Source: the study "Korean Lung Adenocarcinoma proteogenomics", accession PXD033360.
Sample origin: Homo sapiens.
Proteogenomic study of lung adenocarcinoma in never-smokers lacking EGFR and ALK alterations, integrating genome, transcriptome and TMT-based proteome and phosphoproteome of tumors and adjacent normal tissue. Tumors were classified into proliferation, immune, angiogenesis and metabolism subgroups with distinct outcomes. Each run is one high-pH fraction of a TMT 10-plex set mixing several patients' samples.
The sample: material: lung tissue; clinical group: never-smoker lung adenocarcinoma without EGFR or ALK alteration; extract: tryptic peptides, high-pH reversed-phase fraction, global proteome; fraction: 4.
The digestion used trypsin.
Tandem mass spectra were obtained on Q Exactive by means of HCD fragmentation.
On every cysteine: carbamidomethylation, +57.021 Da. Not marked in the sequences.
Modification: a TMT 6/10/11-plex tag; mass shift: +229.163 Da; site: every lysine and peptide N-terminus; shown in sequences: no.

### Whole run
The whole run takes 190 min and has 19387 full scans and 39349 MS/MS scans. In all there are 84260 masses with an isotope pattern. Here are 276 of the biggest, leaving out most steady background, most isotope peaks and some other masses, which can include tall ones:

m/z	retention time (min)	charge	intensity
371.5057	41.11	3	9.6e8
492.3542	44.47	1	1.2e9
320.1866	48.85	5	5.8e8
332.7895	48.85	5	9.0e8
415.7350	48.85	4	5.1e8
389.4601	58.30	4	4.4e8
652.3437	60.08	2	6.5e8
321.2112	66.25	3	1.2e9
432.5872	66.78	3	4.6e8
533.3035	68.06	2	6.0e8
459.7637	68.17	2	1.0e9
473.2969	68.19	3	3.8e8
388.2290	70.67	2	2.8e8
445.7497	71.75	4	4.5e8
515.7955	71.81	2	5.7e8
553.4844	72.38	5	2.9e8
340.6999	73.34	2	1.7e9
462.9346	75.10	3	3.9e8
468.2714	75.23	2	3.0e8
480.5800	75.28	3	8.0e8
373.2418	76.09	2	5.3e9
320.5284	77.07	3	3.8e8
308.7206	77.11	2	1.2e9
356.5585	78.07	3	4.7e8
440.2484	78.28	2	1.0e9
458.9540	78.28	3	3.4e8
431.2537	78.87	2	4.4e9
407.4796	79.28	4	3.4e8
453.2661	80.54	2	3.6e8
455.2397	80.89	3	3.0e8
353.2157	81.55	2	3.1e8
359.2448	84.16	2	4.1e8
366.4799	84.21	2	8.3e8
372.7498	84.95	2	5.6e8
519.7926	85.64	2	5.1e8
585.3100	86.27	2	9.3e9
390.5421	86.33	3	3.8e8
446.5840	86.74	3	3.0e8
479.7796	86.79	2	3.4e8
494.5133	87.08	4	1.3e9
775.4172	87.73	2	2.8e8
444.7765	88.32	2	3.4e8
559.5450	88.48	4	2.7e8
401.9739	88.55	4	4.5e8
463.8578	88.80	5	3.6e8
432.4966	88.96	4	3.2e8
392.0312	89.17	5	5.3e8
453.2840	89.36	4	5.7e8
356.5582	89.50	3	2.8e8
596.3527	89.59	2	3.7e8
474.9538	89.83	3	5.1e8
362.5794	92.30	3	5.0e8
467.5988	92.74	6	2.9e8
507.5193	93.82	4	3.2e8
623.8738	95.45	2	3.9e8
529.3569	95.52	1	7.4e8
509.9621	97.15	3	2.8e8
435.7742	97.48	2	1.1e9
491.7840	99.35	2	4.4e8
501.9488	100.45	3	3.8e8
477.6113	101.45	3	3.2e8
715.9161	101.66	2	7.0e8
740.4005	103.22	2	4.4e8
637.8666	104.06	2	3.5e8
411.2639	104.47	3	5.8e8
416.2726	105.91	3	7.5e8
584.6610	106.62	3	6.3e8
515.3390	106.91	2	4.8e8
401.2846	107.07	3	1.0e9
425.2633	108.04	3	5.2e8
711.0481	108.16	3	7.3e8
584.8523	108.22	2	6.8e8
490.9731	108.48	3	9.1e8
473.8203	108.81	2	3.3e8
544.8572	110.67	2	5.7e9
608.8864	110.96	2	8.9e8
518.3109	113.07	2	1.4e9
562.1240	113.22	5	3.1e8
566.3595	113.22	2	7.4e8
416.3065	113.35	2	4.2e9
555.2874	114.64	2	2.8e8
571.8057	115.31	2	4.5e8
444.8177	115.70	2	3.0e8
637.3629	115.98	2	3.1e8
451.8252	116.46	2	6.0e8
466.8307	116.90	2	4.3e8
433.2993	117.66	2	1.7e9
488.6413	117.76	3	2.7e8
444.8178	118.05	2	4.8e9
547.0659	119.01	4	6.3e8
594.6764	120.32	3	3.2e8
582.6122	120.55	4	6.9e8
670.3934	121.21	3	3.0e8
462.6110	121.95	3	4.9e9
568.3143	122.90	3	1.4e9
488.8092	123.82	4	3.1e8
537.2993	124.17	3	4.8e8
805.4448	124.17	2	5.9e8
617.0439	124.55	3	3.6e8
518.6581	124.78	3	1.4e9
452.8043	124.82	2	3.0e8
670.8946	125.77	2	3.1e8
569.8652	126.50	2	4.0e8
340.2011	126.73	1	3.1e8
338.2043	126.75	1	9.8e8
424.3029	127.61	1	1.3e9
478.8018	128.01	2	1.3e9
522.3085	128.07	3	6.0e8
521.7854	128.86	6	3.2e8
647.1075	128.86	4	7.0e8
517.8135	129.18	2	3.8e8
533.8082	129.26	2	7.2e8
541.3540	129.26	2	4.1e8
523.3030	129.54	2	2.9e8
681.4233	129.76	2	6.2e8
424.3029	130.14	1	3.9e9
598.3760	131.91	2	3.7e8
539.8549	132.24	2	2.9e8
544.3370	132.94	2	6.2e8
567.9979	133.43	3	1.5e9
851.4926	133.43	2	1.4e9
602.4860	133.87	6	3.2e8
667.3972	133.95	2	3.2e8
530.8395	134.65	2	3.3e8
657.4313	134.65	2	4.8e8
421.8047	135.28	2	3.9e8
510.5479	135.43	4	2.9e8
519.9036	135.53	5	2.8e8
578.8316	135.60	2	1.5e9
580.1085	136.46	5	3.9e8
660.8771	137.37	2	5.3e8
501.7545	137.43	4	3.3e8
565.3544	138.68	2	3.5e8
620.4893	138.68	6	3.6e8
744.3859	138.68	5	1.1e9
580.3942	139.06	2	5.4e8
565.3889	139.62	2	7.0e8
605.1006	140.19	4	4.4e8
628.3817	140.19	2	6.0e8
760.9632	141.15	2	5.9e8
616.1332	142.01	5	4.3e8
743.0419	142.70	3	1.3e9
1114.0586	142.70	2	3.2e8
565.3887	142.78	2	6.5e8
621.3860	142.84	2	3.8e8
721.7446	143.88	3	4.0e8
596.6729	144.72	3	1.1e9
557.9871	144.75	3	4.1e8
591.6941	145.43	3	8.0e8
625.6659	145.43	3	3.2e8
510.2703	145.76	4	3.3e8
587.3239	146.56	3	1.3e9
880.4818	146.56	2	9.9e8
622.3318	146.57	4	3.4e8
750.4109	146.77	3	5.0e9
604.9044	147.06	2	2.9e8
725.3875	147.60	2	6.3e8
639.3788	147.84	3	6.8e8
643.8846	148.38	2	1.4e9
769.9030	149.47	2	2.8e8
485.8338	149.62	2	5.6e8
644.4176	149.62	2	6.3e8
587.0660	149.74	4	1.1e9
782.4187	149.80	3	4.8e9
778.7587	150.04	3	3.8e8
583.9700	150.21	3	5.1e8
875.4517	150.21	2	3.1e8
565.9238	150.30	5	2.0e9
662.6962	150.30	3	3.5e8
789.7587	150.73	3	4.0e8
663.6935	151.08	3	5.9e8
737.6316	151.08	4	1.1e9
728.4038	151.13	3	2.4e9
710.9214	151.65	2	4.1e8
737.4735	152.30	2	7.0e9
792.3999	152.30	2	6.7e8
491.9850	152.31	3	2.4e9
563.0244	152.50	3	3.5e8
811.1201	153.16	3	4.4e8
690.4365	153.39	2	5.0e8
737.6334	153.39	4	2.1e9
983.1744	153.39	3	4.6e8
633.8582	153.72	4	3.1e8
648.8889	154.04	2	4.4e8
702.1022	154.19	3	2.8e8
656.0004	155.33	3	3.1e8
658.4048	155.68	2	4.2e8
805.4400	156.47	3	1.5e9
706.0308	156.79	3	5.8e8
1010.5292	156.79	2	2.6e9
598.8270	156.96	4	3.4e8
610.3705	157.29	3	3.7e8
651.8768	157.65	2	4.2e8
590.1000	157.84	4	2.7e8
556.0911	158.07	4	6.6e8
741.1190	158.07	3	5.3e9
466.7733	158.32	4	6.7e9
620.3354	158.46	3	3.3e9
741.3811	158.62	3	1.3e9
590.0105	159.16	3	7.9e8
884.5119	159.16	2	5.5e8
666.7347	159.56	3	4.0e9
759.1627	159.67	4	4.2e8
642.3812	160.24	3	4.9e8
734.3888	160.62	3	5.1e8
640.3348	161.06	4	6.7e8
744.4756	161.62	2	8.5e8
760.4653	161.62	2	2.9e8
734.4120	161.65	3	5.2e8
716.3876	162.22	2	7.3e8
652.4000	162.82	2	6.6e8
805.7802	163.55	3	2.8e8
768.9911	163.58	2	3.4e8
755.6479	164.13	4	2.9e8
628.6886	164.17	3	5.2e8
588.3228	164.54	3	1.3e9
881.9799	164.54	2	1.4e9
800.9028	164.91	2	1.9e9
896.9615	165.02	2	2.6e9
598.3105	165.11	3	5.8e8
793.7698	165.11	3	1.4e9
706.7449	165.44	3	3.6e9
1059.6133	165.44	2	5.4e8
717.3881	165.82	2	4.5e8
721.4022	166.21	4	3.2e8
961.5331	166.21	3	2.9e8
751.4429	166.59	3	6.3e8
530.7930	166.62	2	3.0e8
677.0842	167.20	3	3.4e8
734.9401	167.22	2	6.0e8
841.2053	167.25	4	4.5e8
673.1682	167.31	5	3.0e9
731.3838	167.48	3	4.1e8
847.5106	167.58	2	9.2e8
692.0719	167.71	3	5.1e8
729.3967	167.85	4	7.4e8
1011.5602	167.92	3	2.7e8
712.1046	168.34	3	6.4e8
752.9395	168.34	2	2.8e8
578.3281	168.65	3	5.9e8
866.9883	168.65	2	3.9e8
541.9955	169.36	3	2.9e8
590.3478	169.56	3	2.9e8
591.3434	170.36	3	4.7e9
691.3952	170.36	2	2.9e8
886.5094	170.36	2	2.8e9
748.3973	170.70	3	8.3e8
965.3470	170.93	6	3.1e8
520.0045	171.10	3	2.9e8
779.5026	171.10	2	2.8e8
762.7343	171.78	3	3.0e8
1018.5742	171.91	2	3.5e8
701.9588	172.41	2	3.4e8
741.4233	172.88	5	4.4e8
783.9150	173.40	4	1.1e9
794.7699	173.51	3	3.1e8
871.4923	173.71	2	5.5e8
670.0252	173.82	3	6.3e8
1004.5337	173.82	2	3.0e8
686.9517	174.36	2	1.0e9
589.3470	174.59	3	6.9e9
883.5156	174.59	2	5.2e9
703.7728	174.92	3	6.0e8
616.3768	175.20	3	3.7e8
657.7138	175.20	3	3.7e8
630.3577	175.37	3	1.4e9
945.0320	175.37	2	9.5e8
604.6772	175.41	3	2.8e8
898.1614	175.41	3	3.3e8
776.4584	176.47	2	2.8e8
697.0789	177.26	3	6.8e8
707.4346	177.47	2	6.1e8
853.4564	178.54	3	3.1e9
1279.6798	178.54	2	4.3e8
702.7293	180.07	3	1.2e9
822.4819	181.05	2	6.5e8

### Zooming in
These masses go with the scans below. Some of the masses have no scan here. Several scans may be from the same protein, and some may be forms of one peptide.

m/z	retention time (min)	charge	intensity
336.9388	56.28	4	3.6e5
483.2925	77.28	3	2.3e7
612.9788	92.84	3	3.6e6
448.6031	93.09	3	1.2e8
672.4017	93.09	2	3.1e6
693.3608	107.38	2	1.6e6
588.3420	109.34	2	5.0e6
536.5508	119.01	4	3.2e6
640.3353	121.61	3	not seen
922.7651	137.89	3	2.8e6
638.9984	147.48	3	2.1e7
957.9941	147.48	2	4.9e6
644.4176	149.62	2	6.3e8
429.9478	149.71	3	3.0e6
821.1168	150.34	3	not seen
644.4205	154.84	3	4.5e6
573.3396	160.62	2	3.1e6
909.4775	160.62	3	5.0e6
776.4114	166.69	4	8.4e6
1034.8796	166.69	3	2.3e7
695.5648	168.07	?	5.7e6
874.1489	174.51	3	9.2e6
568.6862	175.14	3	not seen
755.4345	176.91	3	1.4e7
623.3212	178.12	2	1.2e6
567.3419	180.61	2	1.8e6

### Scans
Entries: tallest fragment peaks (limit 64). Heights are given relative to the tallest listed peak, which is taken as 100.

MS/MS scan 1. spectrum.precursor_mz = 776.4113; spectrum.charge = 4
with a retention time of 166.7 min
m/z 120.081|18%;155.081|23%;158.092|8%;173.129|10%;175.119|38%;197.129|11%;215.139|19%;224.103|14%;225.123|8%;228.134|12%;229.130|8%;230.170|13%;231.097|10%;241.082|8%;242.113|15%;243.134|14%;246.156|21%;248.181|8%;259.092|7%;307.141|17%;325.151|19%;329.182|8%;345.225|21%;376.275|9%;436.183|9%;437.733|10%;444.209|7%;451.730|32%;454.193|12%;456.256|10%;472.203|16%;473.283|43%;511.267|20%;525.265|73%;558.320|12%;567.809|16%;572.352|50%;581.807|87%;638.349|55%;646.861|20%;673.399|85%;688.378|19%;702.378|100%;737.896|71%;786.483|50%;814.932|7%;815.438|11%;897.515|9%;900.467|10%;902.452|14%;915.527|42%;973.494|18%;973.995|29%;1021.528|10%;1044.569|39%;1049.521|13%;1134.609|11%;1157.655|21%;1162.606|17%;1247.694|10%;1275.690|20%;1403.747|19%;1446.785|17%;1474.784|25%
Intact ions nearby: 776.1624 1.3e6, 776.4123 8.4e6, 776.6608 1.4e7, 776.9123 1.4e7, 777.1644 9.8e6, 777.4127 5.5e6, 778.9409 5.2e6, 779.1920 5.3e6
Matched peaks:
175.12,y(1) +R
246.16,y(2) +A
345.23,y(3) +V
473.28,y(4) +Q
572.35,y(5) +V
673.40,y(6) +T
786.48,y(7) +L
915.53,y(8) +E
1044.57,y(9) +E
1157.66,y(10) +L
558.32,b(3) +RGD
902.45,b(6) +ESQ
451.73,b(6)²⁺
1049.52,b(7) +F
525.27,b(7)²⁺
1162.61,b(8) +L
581.81,b(8)²⁺
1275.69,b(9) +L
638.35,b(9)²⁺
1403.75,b(10) +Q
702.38,b(10)²⁺
1474.78,b(11) +A
737.90,b(11)²⁺
814.93,b(13)²⁺ +PG
973.49,b(16)²⁺ +STE
158.09,y(1)-NH3
229.13,y(2)-NH3
456.26,y(4)-NH3
897.52,y(8)-H2O
900.47,b(15)-NH3²⁺
1021.53,b(17)-NH3²⁺
1134.61,a(8)
1247.69,a(9)
1446.79,a(11)
155.08,int PG
197.13,int LT-H2O
215.14,int LT
224.10,int PGS-H2O
225.12,int EL-H2O
228.13,int VQ
231.10,int TE
241.08,int EE-H2O
242.11,int PGS
243.13,int EL
259.09,int EE
329.18,int TVQ
472.20,int PGSTE
120.08,immonium F
230.17,intact tag
815.44,b(13)²⁺ iso1
974.00,b(16)²⁺ iso1
Top hit: RGDESQFLLQAPGSTELEELTVQVAR
Est. probability: 0.99
Protein: Cilia- and flagella-associated protein 298 (CFAP298, P57076)

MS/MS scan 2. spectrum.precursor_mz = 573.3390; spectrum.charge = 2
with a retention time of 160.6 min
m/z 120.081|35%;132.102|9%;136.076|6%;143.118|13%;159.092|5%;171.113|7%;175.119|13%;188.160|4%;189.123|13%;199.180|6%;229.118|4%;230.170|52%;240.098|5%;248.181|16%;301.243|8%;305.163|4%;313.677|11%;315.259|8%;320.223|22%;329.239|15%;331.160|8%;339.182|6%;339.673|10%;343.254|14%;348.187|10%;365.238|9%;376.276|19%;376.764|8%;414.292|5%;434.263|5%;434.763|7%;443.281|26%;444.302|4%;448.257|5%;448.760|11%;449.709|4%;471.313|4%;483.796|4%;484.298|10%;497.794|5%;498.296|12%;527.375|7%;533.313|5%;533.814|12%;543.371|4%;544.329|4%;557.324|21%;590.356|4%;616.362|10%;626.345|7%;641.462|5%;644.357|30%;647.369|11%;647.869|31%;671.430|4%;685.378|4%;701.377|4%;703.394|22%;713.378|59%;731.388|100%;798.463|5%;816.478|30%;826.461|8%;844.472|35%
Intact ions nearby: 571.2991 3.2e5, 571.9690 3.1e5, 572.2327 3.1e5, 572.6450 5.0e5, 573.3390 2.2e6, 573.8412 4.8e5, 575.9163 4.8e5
Matched peaks:
132.10,y(1) +L
189.12,y(2) +G
703.39,y(7)
329.24,b(1) +V
443.28,b(2) +N
557.32,b(3) +N
644.36,b(4) +S
731.39,b(5) +S
844.47,b(6) +L
171.11,y(2)-H2O
626.35,b(4)-H2O
713.38,b(5)-H2O
826.46,b(6)-H2O
301.24,a(1)
616.36,a(4)
816.48,a(6)
230.17,intact tag
Top hit: VNNSSLIGL
Est. probability: 0.99
Protein: Non-selective voltage-gated ion channel VDAC1 (VDAC1, P21796)

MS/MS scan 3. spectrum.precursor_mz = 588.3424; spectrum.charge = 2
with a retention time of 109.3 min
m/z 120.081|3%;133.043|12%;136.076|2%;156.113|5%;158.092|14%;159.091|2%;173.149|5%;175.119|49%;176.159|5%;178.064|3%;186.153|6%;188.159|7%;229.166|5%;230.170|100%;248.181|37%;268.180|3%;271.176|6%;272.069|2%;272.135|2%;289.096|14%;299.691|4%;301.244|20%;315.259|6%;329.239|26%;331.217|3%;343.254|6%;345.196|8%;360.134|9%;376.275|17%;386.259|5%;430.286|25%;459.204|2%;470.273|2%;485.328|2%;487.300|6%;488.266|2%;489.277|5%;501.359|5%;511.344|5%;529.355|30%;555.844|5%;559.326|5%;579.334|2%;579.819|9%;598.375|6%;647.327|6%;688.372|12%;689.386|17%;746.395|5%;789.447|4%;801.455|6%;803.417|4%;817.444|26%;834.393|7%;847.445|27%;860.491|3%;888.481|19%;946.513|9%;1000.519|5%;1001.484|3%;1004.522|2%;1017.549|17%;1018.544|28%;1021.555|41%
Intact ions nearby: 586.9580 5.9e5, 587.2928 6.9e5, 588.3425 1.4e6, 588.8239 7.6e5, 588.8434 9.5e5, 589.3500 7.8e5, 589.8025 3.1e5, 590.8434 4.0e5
Matched peaks:
175.12,y(1) +R
487.30,y(4) +QAL
647.33,y(5) +C
746.40,y(6) +V
847.45,y(7) +T
329.24,b(1) +V
430.29,b(2) +T
529.36,b(3) +V
689.39,b(4) +C
817.44,b(5) +Q
888.48,b(6) +A
158.09,y(1)-NH3
271.18,y(2)-NH3
470.27,y(4)-NH3
511.34,b(3)-H2O
301.24,a(1)
501.36,a(3)
789.45,a(5)
860.49,a(6)
579.33,prec-H2O²⁺
289.10,int CQ
360.13,int CQA
459.20,int VCQA
133.04,immonium C(cam)
230.17,intact tag
Top hit: VTVCQALR
Est. probability: 0.99
Protein: RRP12-like protein (RRP12, Q5JTH9)

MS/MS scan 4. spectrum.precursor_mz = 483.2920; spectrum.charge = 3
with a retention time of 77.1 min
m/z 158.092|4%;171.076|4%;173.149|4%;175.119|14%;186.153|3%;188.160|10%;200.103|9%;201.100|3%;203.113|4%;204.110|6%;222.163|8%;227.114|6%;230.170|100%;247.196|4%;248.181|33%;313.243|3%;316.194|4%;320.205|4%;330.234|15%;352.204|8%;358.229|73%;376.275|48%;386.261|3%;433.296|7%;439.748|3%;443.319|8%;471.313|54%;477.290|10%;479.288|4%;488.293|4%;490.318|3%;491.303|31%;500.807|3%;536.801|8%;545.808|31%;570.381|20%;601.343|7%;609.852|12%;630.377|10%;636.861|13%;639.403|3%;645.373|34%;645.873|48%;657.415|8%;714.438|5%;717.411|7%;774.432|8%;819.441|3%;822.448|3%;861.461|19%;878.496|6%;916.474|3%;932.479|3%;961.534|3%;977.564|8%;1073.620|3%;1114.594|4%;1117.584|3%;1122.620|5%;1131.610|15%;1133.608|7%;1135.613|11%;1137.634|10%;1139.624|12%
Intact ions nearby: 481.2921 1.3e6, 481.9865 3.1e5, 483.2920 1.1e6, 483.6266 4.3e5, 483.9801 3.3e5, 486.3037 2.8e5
Matched peaks:
376.28,y(1) +K
491.30,y(2) +D
878.50,y(6)
439.75,y(6)²⁺
977.56,y(7) +V
358.23,b(1) +Q
471.31,b(2) +I
570.38,b(3) +V
657.42,b(4) +S
714.44,b(5) +G
479.29,b(7)²⁺ +SR
536.80,b(8)²⁺ +D
630.38,y(3)-NH3
717.41,y(4)-NH3
774.43,y(5)-NH3
861.46,y(6)-NH3
1073.62,y(8)-NH3
639.40,b(4)-H2O
330.23,a(1)
443.32,a(2)
477.29,prec-H2O³⁺
230.17,intact tag
Top hit: QIVSGSRDK
Est. probability: 0.99
Protein: Small ribosomal subunit protein RACK1 (RACK1, P63244)

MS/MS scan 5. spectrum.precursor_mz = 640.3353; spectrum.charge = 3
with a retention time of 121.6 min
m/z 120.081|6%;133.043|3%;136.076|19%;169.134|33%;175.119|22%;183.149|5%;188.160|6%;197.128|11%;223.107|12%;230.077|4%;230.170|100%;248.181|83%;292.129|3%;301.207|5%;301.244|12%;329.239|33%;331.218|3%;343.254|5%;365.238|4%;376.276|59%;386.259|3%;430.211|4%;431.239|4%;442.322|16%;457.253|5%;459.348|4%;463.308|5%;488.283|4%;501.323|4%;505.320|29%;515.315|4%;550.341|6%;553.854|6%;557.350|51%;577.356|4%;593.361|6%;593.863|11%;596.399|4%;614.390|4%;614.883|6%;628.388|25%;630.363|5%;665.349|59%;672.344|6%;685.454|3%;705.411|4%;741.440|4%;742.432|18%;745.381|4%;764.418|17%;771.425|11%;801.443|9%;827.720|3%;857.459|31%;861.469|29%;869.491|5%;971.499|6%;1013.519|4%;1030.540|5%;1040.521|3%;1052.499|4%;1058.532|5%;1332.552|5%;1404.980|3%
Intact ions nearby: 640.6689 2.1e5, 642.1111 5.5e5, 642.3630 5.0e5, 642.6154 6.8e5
Matched peaks:
376.28,y(1) +K
505.32,y(2) +E
665.35,y(3) +C
764.42,y(4) +V
861.47,y(5) +P
431.24,y(5)²⁺
329.24,b(1) +V
442.32,b(2) +L
557.35,b(3) +D
628.39,b(4) +A
742.43,b(5) +N
857.46,b(6) +D
971.50,b(7) +N
1058.53,b(8) +S
1040.52,b(8)-H2O
301.24,a(1)
1030.54,a(8)
169.13,int PV-CO
197.13,int PV
230.08,int ND
133.04,immonium C(cam)
230.17,intact tag
Top hit: VLDANDNSPVCEK
Est. probability: 0.99
Protein: Protocadherin Fat 1 (FAT1, Q14517)

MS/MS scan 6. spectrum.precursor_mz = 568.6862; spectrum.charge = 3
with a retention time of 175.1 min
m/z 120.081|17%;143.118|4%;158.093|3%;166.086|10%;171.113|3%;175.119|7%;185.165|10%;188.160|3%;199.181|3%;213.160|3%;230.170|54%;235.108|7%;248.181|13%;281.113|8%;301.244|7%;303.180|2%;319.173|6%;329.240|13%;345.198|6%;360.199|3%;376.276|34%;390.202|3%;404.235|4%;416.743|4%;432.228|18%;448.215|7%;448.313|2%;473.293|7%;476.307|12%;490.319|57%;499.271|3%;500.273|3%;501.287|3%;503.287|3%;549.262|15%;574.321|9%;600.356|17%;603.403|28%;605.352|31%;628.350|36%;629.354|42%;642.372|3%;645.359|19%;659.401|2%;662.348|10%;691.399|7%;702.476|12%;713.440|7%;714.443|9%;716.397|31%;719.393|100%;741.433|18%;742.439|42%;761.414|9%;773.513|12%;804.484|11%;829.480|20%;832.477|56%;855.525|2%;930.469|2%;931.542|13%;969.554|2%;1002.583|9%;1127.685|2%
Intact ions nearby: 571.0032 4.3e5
Matched peaks:
376.28,y(1) +K
490.32,y(2) +N
603.40,y(3) +L
702.48,y(4) +V
773.51,y(5) +A
329.24,b(1) +V
476.31,b(2) +F
605.35,b(3) +E
719.39,b(4) +N
832.48,b(5) +I
931.54,b(6) +V
1002.58,b(7) +A
473.29,y(2)-NH3
301.24,a(1)
448.31,a(2)
691.40,a(4)
804.48,a(5)
143.12,int VA-CO
171.11,int VA
185.17,int IV-CO
213.16,int IV
120.08,immonium F
230.17,intact tag
Top hit: VFENIVAVLNK
Est. probability: 0.99
Protein: TNF receptor-associated factor 1 (TRAF1, Q13077)
Further peaks fit a co-eluting peptide: CLAAALIVLTESGR/3 at m/z 568.33, with y(1) 175.12, y(3) 319.17, y(4) 448.22, b(2) 503.29, y(5) 549.26, b(3) 574.32, b(4) 645.36, y(6) 662.35, b(5) 716.40, y(7) 761.41, b(6) 829.48

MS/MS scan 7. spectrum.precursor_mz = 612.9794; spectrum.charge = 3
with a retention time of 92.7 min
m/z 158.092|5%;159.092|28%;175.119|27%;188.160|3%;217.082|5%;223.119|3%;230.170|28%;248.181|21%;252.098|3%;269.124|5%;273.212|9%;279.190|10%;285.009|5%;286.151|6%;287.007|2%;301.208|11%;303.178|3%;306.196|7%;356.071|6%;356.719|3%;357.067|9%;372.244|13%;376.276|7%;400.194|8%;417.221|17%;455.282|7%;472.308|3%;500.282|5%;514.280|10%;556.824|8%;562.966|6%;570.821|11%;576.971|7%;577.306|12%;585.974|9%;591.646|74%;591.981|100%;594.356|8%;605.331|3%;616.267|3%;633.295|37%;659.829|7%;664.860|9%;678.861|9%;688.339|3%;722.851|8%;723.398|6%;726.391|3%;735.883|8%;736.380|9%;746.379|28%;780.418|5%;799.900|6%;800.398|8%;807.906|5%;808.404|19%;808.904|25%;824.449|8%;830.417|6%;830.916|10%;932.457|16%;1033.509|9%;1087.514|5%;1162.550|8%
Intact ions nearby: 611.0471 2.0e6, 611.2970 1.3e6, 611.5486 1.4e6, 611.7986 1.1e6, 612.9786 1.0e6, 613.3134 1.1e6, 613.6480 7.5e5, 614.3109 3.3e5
Matched peaks:
175.12,y(1) +R
303.18,y(2) +Q
417.22,y(3) +N
633.30,y(5) +SE
746.38,y(6) +L
932.46,y(7) +W
1033.51,y(8) +T
1162.55,y(9) +E
659.83,y(10)²⁺ +R
301.21,b(1) +A
372.24,b(2) +A
158.09,y(1)-NH3
286.15,y(2)-NH3
400.19,y(3)-NH3
616.27,y(5)-NH3
455.28,b(3)-CH4SO
273.21,a(1)
591.65,prec-CH4SO³⁺
159.09,immonium W
230.17,intact tag
591.98,prec-CH4SO³⁺ iso1
Top hit: AAM[+15.9949]RETWLSENQR
Est. probability: 0.99
Protein: Spectrin beta chain, non-erythrocytic 1 (SPTBN1, Q01082) (or a close relative)

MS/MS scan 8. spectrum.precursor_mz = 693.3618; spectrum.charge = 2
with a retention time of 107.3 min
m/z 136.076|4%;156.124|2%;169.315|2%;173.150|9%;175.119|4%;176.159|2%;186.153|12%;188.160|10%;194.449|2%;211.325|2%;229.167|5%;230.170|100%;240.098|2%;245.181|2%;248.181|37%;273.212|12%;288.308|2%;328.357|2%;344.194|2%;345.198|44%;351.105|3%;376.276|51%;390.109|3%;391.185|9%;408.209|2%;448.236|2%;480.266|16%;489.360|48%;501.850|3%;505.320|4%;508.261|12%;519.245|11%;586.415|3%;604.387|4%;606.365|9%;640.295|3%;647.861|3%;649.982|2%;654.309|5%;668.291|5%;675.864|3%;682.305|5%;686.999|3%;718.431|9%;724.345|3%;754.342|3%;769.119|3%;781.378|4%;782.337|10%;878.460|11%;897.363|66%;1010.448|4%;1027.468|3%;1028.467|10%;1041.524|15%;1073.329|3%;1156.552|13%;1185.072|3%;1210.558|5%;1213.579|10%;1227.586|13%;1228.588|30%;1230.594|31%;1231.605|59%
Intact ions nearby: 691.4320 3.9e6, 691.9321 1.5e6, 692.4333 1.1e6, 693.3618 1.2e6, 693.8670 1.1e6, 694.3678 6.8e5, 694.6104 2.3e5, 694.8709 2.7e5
Matched peaks:
376.28,y(1) +K
489.36,y(2) +L
604.39,y(3) +D
718.43,y(4) +N
878.46,y(5) +C
1041.52,y(6) +Y
345.20,b(1) +D
508.26,b(2) +Y
668.29,b(3) +C
782.34,b(4) +N
897.36,b(5) +D
1010.45,b(6) +L
480.27,a(2)
640.30,a(3)
754.34,a(4)
390.11,int CND
136.08,immonium Y
230.17,intact tag
Top hit: DYCNDLK
Est. probability: 0.99
Protein: Voltage-dependent calcium channel subunit alpha-2/delta-1 (CACNA2D1, P54289)

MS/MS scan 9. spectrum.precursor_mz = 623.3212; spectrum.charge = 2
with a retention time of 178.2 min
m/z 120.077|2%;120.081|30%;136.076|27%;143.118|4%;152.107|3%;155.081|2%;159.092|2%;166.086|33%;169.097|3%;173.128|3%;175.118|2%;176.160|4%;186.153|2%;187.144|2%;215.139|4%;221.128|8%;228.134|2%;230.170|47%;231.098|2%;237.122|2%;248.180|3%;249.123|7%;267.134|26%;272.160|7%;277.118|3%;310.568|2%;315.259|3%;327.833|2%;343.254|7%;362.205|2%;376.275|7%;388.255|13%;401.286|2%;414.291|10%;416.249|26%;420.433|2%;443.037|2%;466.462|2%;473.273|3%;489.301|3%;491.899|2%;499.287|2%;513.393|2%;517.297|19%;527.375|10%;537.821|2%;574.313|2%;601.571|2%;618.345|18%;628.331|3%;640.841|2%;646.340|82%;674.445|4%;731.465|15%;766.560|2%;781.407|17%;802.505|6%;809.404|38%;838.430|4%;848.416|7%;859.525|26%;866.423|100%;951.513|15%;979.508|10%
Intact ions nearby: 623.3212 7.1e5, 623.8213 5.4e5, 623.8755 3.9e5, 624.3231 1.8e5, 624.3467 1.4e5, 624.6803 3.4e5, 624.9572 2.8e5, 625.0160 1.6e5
Matched peaks:
166.09,y(1) +F
267.13,y(2) +T
416.25,b(1) +W
517.30,b(2) +T
646.34,b(3) +E
809.40,b(4) +Y
866.42,b(5) +G
979.51,b(6) +L
249.12,y(2)-H2O
362.21,y(3)-H2O
499.29,b(2)-H2O
628.33,b(3)-H2O
848.42,b(5)-H2O
388.26,a(1)
489.30,a(2)
618.35,a(3)
781.41,a(4)
838.43,a(5)
951.51,a(6)
187.14,int LT-CO
215.14,int LT
231.10,int TE
272.16,int GLT
120.08,immonium F
136.08,immonium Y
159.09,immonium W
230.17,intact tag
Top hit: WTEYGLTF
Est. probability: 0.99
Protein: Non-selective voltage-gated ion channel VDAC1 (VDAC1, P21796)

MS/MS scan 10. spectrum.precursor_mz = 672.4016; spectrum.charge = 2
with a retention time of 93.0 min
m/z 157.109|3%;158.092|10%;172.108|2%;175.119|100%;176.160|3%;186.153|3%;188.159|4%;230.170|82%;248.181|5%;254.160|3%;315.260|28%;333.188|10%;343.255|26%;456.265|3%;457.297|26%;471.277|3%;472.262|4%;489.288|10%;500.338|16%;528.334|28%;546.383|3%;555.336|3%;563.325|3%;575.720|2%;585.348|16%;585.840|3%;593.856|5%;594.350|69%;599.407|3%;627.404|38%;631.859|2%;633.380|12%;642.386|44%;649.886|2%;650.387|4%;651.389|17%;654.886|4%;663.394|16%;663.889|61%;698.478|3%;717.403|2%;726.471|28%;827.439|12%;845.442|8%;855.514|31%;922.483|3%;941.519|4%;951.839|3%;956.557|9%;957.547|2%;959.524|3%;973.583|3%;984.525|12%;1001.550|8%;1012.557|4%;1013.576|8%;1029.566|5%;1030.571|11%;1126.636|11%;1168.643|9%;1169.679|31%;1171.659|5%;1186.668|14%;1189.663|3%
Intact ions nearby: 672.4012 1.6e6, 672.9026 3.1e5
Matched peaks:
175.12,y(1) +R
489.29,y(4) +TGR
717.40,y(6) +VE
1001.55,y(9) +NAV
343.26,b(1) +I
457.30,b(2) +N
528.33,b(3) +A
627.40,b(4) +V
726.47,b(5) +V
855.51,b(6) +E
956.56,b(7) +T
1013.58,b(8) +G
1169.68,b(9) +R
585.35,b(9)²⁺
157.11,y(1)-H2O
158.09,y(1)-NH3
471.28,y(4)-H2O
472.26,y(4)-NH3
984.53,y(9)-NH3
315.26,a(1)
500.34,a(3)
599.41,a(4)
698.48,a(5)
663.39,prec-H2O²⁺
663.89,prec-NH3²⁺
230.17,intact tag
Top hit: INAVVETGRR
Est. probability: 0.99
Protein: Spectrin beta chain, non-erythrocytic 1 (SPTBN1, Q01082)

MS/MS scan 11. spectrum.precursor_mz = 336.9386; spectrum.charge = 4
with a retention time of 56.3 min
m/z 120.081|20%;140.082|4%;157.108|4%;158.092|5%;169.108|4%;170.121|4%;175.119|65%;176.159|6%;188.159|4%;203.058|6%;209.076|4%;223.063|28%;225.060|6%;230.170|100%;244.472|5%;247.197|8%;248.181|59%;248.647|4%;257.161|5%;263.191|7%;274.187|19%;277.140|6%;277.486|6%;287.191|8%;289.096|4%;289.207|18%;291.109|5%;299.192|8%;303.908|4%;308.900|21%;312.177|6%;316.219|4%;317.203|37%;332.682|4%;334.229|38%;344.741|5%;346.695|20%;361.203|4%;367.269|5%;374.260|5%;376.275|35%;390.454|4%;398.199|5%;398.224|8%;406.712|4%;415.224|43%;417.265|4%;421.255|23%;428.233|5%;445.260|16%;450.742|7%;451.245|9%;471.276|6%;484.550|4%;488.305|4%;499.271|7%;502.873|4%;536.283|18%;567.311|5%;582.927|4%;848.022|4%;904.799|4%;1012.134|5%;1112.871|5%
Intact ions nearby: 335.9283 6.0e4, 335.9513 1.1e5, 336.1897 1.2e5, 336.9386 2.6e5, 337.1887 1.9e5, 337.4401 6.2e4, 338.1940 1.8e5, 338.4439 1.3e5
Matched peaks:
175.12,y(1) +R
274.19,y(2) +V
421.26,y(3) +F
536.28,y(4) +D
346.70,y(5)²⁺ +R
415.22,y(6)²⁺ +H
450.74,y(7)²⁺ +A
317.20,b(1) +S
445.26,b(2) +Q
157.11,y(1)-H2O
158.09,y(1)-NH3
257.16,y(2)-NH3
406.71,y(6)-NH3²⁺
428.23,b(2)-NH3
499.27,b(3)-NH3
289.21,a(1)
417.27,a(2)
488.31,a(3)
332.68,prec-NH3⁴⁺
120.08,immonium F
230.17,intact tag
Top hit: SQAHRDFVR
Est. probability: 0.99
Protein: Methylosome protein WDR77 (WDR77, Q9BQA1)

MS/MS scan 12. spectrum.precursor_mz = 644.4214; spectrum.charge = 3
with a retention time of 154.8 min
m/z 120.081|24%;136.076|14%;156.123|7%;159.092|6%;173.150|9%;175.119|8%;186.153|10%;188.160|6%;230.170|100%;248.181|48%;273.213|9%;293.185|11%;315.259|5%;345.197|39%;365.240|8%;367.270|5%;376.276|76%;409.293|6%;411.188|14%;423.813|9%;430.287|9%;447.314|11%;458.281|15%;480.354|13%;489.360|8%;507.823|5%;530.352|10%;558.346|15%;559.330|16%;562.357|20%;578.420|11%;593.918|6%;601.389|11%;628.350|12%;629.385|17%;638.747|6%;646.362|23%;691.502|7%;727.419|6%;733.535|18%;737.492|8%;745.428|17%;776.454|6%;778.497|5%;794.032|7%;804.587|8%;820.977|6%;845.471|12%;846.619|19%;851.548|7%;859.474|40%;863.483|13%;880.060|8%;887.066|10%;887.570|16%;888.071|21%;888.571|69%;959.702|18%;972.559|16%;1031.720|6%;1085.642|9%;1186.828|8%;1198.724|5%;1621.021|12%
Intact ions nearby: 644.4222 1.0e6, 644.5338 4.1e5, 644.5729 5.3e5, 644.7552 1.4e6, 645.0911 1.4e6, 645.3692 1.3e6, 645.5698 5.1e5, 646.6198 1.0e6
Matched peaks:
376.28,y(1) +K
733.54,y(2) +K
367.27,y(2)²⁺
846.62,y(3) +L
423.81,y(3)²⁺
959.70,y(4) +L
480.35,y(4)²⁺
1186.83,y(6) +NI
593.92,y(6)²⁺
737.49,y(9)²⁺ +TSV
794.03,y(10)²⁺ +L
345.20,b(1) +D
458.28,b(2) +L
559.33,b(3) +T
646.36,b(4) +S
745.43,b(5) +V
859.47,b(6) +N
972.56,b(7) +I
1085.64,b(8) +L
1198.72,b(9) +L
778.50,b(10)²⁺ +K
628.35,b(4)-H2O
727.42,b(5)-H2O
430.29,a(2)
638.75,prec-NH3³⁺
230.17,intact tag
Top hit: DLTSVNILLKK
Est. probability: 0.99
Protein: Spectrin beta chain, non-erythrocytic 1 (SPTBN1, Q01082) (or a close relative)
Further peaks fit a co-eluting peptide: SAGLAFSLYQAM[+15.9949]AK/3 at m/z 644.69, with y(2) 447.31, b(4) 558.35, b(5) 629.39, b(6) 776.45, b(7) 863.48

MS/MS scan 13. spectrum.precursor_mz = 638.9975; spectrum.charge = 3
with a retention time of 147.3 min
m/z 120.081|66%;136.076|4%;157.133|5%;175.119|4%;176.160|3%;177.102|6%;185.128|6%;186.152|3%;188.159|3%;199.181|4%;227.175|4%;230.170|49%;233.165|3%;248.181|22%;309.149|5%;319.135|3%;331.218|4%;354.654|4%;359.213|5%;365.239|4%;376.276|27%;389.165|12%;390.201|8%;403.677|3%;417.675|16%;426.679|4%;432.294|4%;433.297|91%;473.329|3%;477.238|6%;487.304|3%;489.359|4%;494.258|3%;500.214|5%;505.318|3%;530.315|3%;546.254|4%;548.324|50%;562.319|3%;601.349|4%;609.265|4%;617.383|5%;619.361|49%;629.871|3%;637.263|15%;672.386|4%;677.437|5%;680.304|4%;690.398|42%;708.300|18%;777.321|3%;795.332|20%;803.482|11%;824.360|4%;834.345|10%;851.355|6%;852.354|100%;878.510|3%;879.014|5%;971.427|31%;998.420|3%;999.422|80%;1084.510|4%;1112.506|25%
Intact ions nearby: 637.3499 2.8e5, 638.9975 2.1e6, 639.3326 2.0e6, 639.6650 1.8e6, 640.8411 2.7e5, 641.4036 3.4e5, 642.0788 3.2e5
Matched peaks:
376.28,y(1) +K
433.30,y(2) +G
548.32,y(3) +D
619.36,y(4) +A
690.40,y(5) +A
803.48,y(6) +L
390.20,b(1) +C
637.26,b(3) +SC
708.30,b(4) +A
795.33,b(5) +S
852.35,b(6) +G
999.42,b(7) +F
1112.51,b(8) +L
530.32,y(3)-H2O
601.35,y(4)-H2O
672.39,y(5)-H2O
777.32,b(5)-H2O
834.35,b(6)-H2O
609.27,a(3)
680.30,a(4)
824.36,a(6)
971.43,a(7)
1084.51,a(8)
157.13,int LA-CO
185.13,int LA
199.18,int LL-CO
227.18,int LL
120.08,immonium F
230.17,intact tag
Top hit: CSCASGFLLAADGK
Est. probability: 0.99
Protein: Fibulin-2 (FBLN2, P98095)

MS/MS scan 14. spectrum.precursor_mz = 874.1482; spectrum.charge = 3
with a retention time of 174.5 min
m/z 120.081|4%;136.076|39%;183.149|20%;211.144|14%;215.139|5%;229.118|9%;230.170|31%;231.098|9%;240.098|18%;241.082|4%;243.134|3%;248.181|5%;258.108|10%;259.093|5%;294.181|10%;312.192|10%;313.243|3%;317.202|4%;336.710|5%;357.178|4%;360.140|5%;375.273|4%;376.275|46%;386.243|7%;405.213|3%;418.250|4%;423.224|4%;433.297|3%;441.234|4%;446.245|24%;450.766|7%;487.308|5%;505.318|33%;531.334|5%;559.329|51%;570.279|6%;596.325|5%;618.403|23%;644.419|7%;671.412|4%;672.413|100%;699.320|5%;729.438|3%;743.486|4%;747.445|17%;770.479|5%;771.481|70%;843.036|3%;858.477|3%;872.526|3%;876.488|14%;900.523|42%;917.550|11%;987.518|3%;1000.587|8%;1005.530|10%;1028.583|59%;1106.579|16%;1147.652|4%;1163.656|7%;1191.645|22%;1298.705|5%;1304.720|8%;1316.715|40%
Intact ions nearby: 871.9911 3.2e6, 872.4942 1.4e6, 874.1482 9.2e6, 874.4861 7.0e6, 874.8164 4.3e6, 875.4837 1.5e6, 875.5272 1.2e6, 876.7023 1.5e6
Matched peaks:
376.28,y(1) +K
505.32,y(2) +E
618.40,y(3) +L
747.45,y(4) +E
876.49,y(5) +E
1005.53,y(6) +E
1106.58,y(7) +T
1316.72,y(9) +PL
317.20,b(1) +S
446.25,b(2) +E
559.33,b(3) +L
672.41,b(4) +L
771.48,b(5) +V
900.52,b(6) +E
1028.58,b(7) +Q
1191.65,b(8) +Y
1304.72,b(9) +L
487.31,y(2)-H2O
729.44,y(4)-H2O
858.48,y(5)-H2O
987.52,y(6)-H2O
1298.71,y(9)-H2O
418.25,a(2)
531.33,a(3)
644.42,a(4)
743.49,a(5)
872.53,a(6)
1000.59,a(7)
1163.66,a(8)
183.15,int LP-CO
211.14,int LP
215.14,int LT
229.12,int VE
231.10,int TE
240.10,int EQ-H2O
241.08,int EE-H2O
243.13,int EL
258.11,int EQ
259.09,int EE
294.18,int PLT-H2O
312.19,int PLT
357.18,int VEQ
360.14,int TEE
405.21,int QYL
441.23,int PLTE
570.28,int PLTEE
699.32,int PLTEEE
136.08,immonium Y
230.17,intact tag
Top hit: SELLVEQYLPLTEEELEK
Est. probability: 0.99
Protein: Perilipin-2 (PLIN2, Q99541)

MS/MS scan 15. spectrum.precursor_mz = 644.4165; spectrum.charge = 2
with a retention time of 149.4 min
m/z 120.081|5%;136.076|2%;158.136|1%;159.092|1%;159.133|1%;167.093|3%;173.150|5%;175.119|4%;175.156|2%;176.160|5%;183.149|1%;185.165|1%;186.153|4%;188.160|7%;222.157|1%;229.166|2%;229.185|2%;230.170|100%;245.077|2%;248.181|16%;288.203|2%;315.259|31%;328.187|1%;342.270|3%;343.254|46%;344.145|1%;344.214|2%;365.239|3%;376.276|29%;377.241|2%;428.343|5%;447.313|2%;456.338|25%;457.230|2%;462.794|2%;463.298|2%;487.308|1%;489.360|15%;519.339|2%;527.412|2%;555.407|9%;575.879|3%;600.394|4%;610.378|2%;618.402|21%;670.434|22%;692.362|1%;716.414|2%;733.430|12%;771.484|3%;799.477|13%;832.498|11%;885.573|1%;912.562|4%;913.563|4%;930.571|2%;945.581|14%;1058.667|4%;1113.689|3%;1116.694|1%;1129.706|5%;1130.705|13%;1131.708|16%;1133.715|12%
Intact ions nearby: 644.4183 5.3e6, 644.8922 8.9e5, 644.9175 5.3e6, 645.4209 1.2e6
Matched peaks:
376.28,y(1) +K
489.36,y(2) +L
618.40,y(3) +E
733.43,y(4) +D
832.50,y(5) +V
945.58,y(6) +I
343.25,b(1) +I
456.34,b(2) +I
555.41,b(3) +V
670.43,b(4) +D
799.48,b(5) +E
912.56,b(6) +L
600.39,y(3)-H2O
315.26,a(1)
428.34,a(2)
527.41,a(3)
771.48,a(5)
245.08,int DE
328.19,int IVD
344.15,int VDE
457.23,int IVDE
230.17,intact tag
Top hit: IIVDELK
Est. probability: 0.99
Protein: Small ribosomal subunit protein RACK1 (RACK1, P63244)

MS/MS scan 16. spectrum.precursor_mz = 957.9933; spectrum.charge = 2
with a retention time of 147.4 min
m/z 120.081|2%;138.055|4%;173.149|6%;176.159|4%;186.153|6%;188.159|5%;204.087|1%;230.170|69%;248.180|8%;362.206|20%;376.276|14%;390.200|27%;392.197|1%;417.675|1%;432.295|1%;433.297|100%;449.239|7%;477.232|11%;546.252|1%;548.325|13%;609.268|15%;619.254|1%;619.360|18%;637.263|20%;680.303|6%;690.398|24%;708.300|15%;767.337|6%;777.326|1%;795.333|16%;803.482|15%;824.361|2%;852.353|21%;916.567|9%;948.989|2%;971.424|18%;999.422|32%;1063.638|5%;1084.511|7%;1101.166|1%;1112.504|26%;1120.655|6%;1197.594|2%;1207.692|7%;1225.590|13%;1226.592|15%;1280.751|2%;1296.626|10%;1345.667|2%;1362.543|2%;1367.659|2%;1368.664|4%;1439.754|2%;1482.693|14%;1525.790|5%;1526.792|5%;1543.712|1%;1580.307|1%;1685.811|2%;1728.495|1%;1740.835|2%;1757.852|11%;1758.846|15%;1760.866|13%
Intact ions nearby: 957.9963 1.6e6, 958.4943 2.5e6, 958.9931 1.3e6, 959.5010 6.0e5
Same neutral mass as scan 13, at another charge and at about the same time. The peaks in common include that scan's b(7), b(8), y(1), y(2), y(3), y(4), y(5) and y(6).
Matched peaks:
376.28,y(1) +K
433.30,y(2) +G
548.33,y(3) +D
619.36,y(4) +A
690.40,y(5) +A
803.48,y(6) +L
916.57,y(7) +L
1063.64,y(8) +F
1120.66,y(9) +G
1207.69,y(10) +S
1525.79,y(13) +SCA
390.20,b(1) +C
477.23,b(2) +S
637.26,b(3) +C
708.30,b(4) +A
795.33,b(5) +S
852.35,b(6) +G
999.42,b(7) +F
1112.50,b(8) +L
1225.59,b(9) +L
1296.63,b(10) +A
1367.66,b(11) +A
1482.69,b(12) +D
619.25,b(3)-H2O
777.33,b(5)-H2O
362.21,a(1)
449.24,a(2)
609.27,a(3)
680.30,a(4)
767.34,a(5)
824.36,a(6)
971.42,a(7)
1084.51,a(8)
1197.59,a(9)
948.99,prec-H2O²⁺
120.08,immonium F
230.17,intact tag
1226.59,b(9) iso1
1526.79,y(13) iso1
Top hit: CSCASGFLLAADGK
Est. probability: 0.99
Protein: Fibulin-2 (FBLN2, P98095)

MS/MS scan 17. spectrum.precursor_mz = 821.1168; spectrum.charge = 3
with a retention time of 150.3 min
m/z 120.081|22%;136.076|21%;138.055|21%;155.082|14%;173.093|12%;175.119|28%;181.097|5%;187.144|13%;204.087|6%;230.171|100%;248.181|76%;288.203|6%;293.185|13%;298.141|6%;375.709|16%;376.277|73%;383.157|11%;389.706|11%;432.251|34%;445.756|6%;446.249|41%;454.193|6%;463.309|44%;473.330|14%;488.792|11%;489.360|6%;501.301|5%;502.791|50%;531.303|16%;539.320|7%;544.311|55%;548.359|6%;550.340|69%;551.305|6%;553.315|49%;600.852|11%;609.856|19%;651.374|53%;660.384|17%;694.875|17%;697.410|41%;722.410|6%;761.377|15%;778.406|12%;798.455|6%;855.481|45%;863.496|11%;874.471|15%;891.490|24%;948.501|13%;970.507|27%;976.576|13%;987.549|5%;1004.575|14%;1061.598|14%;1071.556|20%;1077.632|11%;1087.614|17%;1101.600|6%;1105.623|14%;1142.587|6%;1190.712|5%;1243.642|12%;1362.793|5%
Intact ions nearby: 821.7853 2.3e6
Matched peaks:
376.28,y(1) +K
463.31,y(2) +S
550.34,y(3) +S
697.41,y(4) +F
798.46,y(5) +T
855.48,y(6) +G
970.51,y(7) +D
1071.56,y(8) +T
1142.59,y(9) +A
1243.64,y(10) +T
501.30,b(2) +RD
778.41,b(4) +NY
389.71,b(4)²⁺
891.49,b(5) +L
446.25,b(5)²⁺
1004.58,b(6) +L
502.79,b(6)²⁺
1105.62,b(7) +T
553.32,b(7)²⁺
609.86,b(8)²⁺ +I
660.38,b(9)²⁺ +T
761.38,b(4)-NH3
874.47,b(5)-NH3
987.55,b(6)-NH3
1087.61,b(7)-H2O
544.31,b(7)-H2O²⁺
600.85,b(8)-H2O²⁺
651.37,b(9)-H2O²⁺
863.50,a(5)
976.58,a(6)
1077.63,a(7)
155.08,int TA-H2O
173.09,int TA
120.08,immonium F
136.08,immonium Y
230.17,intact tag
Top hit: RDNYLLTITATDGTFSSK
Est. probability: 0.99
Protein: Protocadherin Fat 1 (FAT1, Q14517)

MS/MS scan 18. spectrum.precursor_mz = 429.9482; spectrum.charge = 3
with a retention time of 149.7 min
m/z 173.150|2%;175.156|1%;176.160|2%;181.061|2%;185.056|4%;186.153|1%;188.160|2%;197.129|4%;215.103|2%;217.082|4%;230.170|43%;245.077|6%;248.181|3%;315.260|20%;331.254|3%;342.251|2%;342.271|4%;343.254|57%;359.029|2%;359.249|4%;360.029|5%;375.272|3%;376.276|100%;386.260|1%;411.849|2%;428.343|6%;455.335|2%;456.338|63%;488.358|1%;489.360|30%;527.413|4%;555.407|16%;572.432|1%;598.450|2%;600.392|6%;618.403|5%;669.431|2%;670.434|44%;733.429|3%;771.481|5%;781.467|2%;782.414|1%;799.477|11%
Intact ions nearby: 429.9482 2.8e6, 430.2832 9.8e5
Same neutral mass as scan 15, at another charge and at about the same time. The peaks in common include that scan's b(2), b(3), b(4), b(5), y(1), y(2), y(3) and y(4).
Matched peaks:
376.28,y(1) +K
489.36,y(2) +L
618.40,y(3) +E
733.43,y(4) +D
343.25,b(1) +I
456.34,b(2) +I
555.41,b(3) +V
670.43,b(4) +D
799.48,b(5) +E
359.25,y(1)-NH3
600.39,y(3)-H2O
781.47,b(5)-H2O
315.26,a(1)
428.34,a(2)
527.41,a(3)
771.48,a(5)
215.10,int VD
217.08,int DE-CO
245.08,int DE
230.17,intact tag
Top hit: IIVDELK
Est. probability: 0.99
Protein: Small ribosomal subunit protein RACK1 (RACK1, P63244)

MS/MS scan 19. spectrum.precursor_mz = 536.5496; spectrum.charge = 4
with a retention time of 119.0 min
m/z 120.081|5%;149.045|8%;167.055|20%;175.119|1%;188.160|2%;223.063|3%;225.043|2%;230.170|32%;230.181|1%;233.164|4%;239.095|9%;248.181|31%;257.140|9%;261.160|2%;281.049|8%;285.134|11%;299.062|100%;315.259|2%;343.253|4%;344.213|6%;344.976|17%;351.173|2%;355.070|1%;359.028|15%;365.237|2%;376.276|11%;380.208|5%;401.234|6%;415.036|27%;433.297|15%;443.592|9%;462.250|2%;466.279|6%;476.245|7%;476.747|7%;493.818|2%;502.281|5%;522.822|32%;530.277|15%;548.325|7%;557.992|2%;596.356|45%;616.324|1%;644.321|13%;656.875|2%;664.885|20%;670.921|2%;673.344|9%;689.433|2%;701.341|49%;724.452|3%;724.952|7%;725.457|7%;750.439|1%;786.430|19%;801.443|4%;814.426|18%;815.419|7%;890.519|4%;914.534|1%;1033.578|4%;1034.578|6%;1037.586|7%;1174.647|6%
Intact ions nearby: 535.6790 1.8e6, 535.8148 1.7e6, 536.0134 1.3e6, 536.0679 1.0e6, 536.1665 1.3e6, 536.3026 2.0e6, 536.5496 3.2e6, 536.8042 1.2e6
Matched peaks:
376.28,y(1) +K
433.30,y(2) +G
548.33,y(3) +D
466.28,y(6)²⁺ +LNR
522.82,y(7)²⁺ +L
596.36,y(8)²⁺ +F
664.89,y(9)²⁺ +H
443.59,y(9)³⁺
344.21,b(1) +N
401.23,b(2) +G
530.28,b(3) +E
644.32,b(4) +N
701.34,b(5) +G
814.43,b(6) +I
476.25,b(7)²⁺ +H
801.44,y(5)-NH3
914.53,y(6)-NH3
502.28,a(3)
616.32,a(4)
673.34,a(5)
786.43,a(6)
120.08,immonium F
230.17,intact tag
476.75,b(7)²⁺ iso1
Top hit: NGENGIHFLLNRDGK at M+1
Est. probability: 0.99
Protein: G-rich sequence factor 1 (GRSF1, Q12849)

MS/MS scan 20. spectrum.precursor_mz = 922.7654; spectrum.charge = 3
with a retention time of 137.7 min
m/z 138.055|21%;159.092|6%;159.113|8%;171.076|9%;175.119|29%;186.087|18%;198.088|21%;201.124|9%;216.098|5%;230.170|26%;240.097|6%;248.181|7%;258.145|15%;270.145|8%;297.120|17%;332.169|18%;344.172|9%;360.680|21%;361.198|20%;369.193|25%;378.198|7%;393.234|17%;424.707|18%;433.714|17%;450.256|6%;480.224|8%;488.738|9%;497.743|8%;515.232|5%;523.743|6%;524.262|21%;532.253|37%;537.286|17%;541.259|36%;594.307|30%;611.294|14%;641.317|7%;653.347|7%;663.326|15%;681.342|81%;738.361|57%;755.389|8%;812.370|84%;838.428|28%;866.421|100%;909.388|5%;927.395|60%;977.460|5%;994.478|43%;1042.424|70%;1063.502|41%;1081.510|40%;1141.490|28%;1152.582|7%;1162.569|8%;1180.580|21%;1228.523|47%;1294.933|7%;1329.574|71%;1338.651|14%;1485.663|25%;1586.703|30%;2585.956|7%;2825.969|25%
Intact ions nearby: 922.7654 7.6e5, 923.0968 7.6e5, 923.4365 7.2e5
Matched peaks:
175.12,y(1) +R
361.20,y(2) +W
524.26,y(3) +Y
611.29,y(4) +S
812.37,y(6) +SN
927.40,y(7) +D
1042.42,y(8) +D
1141.49,y(9) +V
1228.52,y(10) +S
1329.57,y(11) +T
1485.66,y(13) +GV
1586.70,y(14) +T
393.23,b(1) +Y
450.26,b(2) +G
537.29,b(3) +S
594.31,b(4) +G
681.34,b(5) +S
738.36,b(6) +G
866.42,b(7) +Q
994.48,b(8) +Q
1081.51,b(9) +S
1180.58,b(10) +V
1338.65,b(12) +TG
344.17,y(2)-NH3
909.39,y(7)-H2O
663.33,b(5)-H2O
977.46,b(8)-NH3
1063.50,b(9)-H2O
1162.57,b(10)-H2O
653.35,a(5)
838.43,a(7)
1152.58,a(10)
186.09,int GQ
198.09,int QS-H2O
201.12,int VT
216.10,int QS
258.15,int VTG
159.09,immonium W
230.17,intact tag
Top hit: YGSGSGQQSVTGVTSVDDSNSYWR
Est. probability: 0.99
Protein: Stromal cell-derived factor 2 (SDF2, Q99470)

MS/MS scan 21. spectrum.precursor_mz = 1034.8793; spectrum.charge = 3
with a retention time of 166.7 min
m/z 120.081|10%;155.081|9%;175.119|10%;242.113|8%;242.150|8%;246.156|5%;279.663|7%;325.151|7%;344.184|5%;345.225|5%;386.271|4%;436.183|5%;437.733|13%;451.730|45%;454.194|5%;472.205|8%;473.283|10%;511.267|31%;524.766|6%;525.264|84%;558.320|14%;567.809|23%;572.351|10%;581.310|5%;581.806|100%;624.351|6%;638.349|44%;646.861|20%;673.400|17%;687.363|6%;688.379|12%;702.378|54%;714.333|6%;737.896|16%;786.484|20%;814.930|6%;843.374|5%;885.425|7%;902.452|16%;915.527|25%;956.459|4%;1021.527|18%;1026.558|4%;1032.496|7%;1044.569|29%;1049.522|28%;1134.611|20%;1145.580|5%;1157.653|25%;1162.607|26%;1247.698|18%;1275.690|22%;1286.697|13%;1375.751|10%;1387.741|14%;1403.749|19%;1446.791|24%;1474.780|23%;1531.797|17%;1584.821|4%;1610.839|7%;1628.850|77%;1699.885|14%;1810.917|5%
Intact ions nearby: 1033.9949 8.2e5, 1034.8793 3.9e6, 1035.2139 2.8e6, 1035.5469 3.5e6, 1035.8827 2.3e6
Same neutral mass as scan 1, in a different charge state and at about the same time. Recurring here: scan 1's y(3), y(4), y(5), y(6), y(7), y(8), y(9) and y(10).
Matched peaks:
175.12,y(1) +R
246.16,y(2) +A
345.23,y(3) +V
473.28,y(4) +Q
572.35,y(5) +V
673.40,y(6) +T
786.48,y(7) +L
915.53,y(8) +E
1044.57,y(9) +E
1157.65,y(10) +L
1286.70,y(11) +E
1387.74,y(12) +T
1531.80,y(14) +GS
1699.89,y(16) +AP
386.27,b(1) +R
558.32,b(3) +GD
279.66,b(3)²⁺
687.36,b(4) +E
344.18,b(4)²⁺
902.45,b(6) +SQ
451.73,b(6)²⁺
1049.52,b(7) +F
525.26,b(7)²⁺
1162.61,b(8) +L
581.81,b(8)²⁺
1275.69,b(9) +L
638.35,b(9)²⁺
1403.75,b(10) +Q
702.38,b(10)²⁺
1474.78,b(11) +A
737.90,b(11)²⁺
1628.85,b(13) +PG
814.93,b(13)²⁺
1026.56,y(9)-H2O
1810.92,y(17)-NH3
885.43,b(6)-NH3
1032.50,b(7)-NH3
1145.58,b(8)-NH3
1610.84,b(13)-H2O
1021.53,b(17)-NH3²⁺
1134.61,a(8)
1247.70,a(9)
1375.75,a(10)
1446.79,a(11)
155.08,int PG
242.11,int PGS
242.15,int LQ
472.21,int PGSTE
120.08,immonium F
Top hit: RGDESQFLLQAPGSTELEELTVQVAR
Est. probability: 0.99
Protein: Cilia- and flagella-associated protein 298 (CFAP298, P57076)

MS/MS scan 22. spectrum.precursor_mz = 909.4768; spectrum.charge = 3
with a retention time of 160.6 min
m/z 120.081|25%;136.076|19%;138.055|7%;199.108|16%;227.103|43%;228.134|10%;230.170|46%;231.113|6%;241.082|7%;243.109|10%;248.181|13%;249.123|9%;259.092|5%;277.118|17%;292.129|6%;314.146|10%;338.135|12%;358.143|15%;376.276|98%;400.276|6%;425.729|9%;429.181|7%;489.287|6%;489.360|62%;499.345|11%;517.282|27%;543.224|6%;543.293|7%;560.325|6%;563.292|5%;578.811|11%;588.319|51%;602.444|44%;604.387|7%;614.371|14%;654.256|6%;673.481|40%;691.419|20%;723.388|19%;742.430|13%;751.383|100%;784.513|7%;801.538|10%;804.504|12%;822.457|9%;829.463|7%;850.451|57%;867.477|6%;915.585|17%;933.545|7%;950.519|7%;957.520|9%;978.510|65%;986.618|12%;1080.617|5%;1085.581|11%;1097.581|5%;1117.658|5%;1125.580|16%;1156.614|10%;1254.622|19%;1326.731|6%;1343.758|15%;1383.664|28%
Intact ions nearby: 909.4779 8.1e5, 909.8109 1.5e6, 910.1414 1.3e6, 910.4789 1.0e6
Matched peaks:
376.28,y(1) +K
489.36,y(2) +L
602.44,y(3) +L
673.48,y(4) +A
801.54,y(5) +Q
915.59,y(6) +N
986.62,y(7) +A
1117.66,y(8) +M
1343.76,y(10) +PE
517.28,b(3) +TGE
588.32,b(4) +A
751.38,b(5) +Y
850.45,b(6) +V
978.51,b(7) +Q
1125.58,b(8) +F
1254.62,b(9) +E
1383.66,b(10) +E
784.51,y(5)-NH3
1326.73,y(10)-NH3
489.29,a(3)
560.33,a(4)
723.39,a(5)
822.46,a(6)
950.52,a(7)
1097.58,a(8)
199.11,int EP-CO
227.10,int EP
228.13,int VQ
241.08,int EE-H2O
243.11,int NQ
249.12,int FE-CO
259.09,int EE
277.12,int FE
314.15,int ANQ
358.14,int PEM
429.18,int PEMA
543.22,int PEMAN
120.08,immonium F
136.08,immonium Y
230.17,intact tag
Top hit: TGEAYVQFEEPEMANQALLK
Est. probability: 0.99
Protein: G-rich sequence factor 1 (GRSF1, Q12849)

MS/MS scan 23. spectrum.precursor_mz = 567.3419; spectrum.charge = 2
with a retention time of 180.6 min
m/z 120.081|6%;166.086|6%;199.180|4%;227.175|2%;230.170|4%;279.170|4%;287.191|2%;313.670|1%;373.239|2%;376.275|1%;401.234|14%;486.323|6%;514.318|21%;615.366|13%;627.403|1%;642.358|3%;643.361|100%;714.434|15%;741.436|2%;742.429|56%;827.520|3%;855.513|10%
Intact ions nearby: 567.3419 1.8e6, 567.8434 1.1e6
Matched peaks:
166.09,y(1) +F
279.17,y(2) +L
287.19,b(1) +G
401.23,b(2) +N
514.32,b(3) +L
643.36,b(4) +E
742.43,b(5) +V
855.51,b(6) +L
373.24,a(2)
486.32,a(3)
615.37,a(4)
714.43,a(5)
827.52,a(6)
199.18,int LL-CO
227.18,int LL
120.08,immonium F
230.17,intact tag
Top hit: GNLEVLLF
Est. probability: 0.99
Protein: Spectrin beta chain, non-erythrocytic 1 (SPTBN1, Q01082) (or a close relative)

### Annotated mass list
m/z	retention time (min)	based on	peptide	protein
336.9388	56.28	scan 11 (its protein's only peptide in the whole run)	SQAHRDFVR	WDR77 (rests on one peptide)
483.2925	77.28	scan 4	QIVSGSRDK	RACK1
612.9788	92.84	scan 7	AAM[+15.9949]RETWLSENQR	SPTBN1 (or a close relative)
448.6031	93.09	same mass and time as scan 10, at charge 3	INAVVETGRR	SPTBN1
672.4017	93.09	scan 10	INAVVETGRR	SPTBN1
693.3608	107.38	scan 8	DYCNDLK	CACNA2D1
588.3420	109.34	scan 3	VTVCQALR	RRP12
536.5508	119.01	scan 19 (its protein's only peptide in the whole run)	NGENGIHFLLNRDGK at M+1	GRSF1 (rests on one peptide)
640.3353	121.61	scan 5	VLDANDNSPVCEK	FAT1
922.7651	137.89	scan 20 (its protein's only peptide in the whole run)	YGSGSGQQSVTGVTSVDDSNSYWR	SDF2 (rests on one peptide)
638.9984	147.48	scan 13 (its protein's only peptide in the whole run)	CSCASGFLLAADGK	FBLN2 (rests on one peptide)
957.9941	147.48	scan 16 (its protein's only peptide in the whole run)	CSCASGFLLAADGK	FBLN2 (rests on one peptide)
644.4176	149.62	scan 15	IIVDELK	RACK1
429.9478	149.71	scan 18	IIVDELK	RACK1
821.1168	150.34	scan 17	RDNYLLTITATDGTFSSK	FAT1
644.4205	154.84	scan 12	DLTSVNILLKK	SPTBN1 (or a close relative)
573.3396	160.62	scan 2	VNNSSLIGL	VDAC1
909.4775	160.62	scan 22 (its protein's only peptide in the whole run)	TGEAYVQFEEPEMANQALLK	GRSF1 (rests on one peptide)
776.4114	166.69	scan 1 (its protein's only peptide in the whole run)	RGDESQFLLQAPGSTELEELTVQVAR	CFAP298 (rests on one peptide)
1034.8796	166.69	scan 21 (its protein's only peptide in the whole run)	RGDESQFLLQAPGSTELEELTVQVAR	CFAP298 (rests on one peptide)
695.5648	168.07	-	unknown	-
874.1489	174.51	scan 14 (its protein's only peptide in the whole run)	SELLVEQYLPLTEEELEK	PLIN2 (rests on one peptide)
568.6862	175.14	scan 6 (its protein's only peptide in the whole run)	VFENIVAVLNK	TRAF1 (rests on one peptide)
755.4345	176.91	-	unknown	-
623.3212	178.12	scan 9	WTEYGLTF	VDAC1
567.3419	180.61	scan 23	GNLEVLLF	SPTBN1 (or a close relative)

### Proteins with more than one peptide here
- Scans 2 and 9: 2 peptides of Non-selective voltage-gated ion channel VDAC1 (VDAC1, P21796). These scans cover residues 64-71 and 237-245 of its 283 residues.
- Scans 4, 15 and 18: 2 peptides of Small ribosomal subunit protein RACK1 (RACK1, P63244). These scans cover residues 119-127 and 265-271 of its 317 residues.
- Scans 5 and 17: 2 peptides of Protocadherin Fat 1 (FAT1, Q14517). These scans cover residues 2989-3006 and 3013-3025 of its 4588 residues.
- Scans 7, 10, 12 and 23: 4 peptides of Spectrin beta chain, non-erythrocytic 1 (SPTBN1, Q01082). These scans cover residues 360-367, 431-443, 1225-1234 and 1411-1421 of its 2364 residues. 3 of the peptides could also come from a close relative.
- Scans 19 and 22: 2 peptides of G-rich sequence factor 1 (GRSF1, Q12849). These scans cover residues 177-191 and 290-309 of its 480 residues.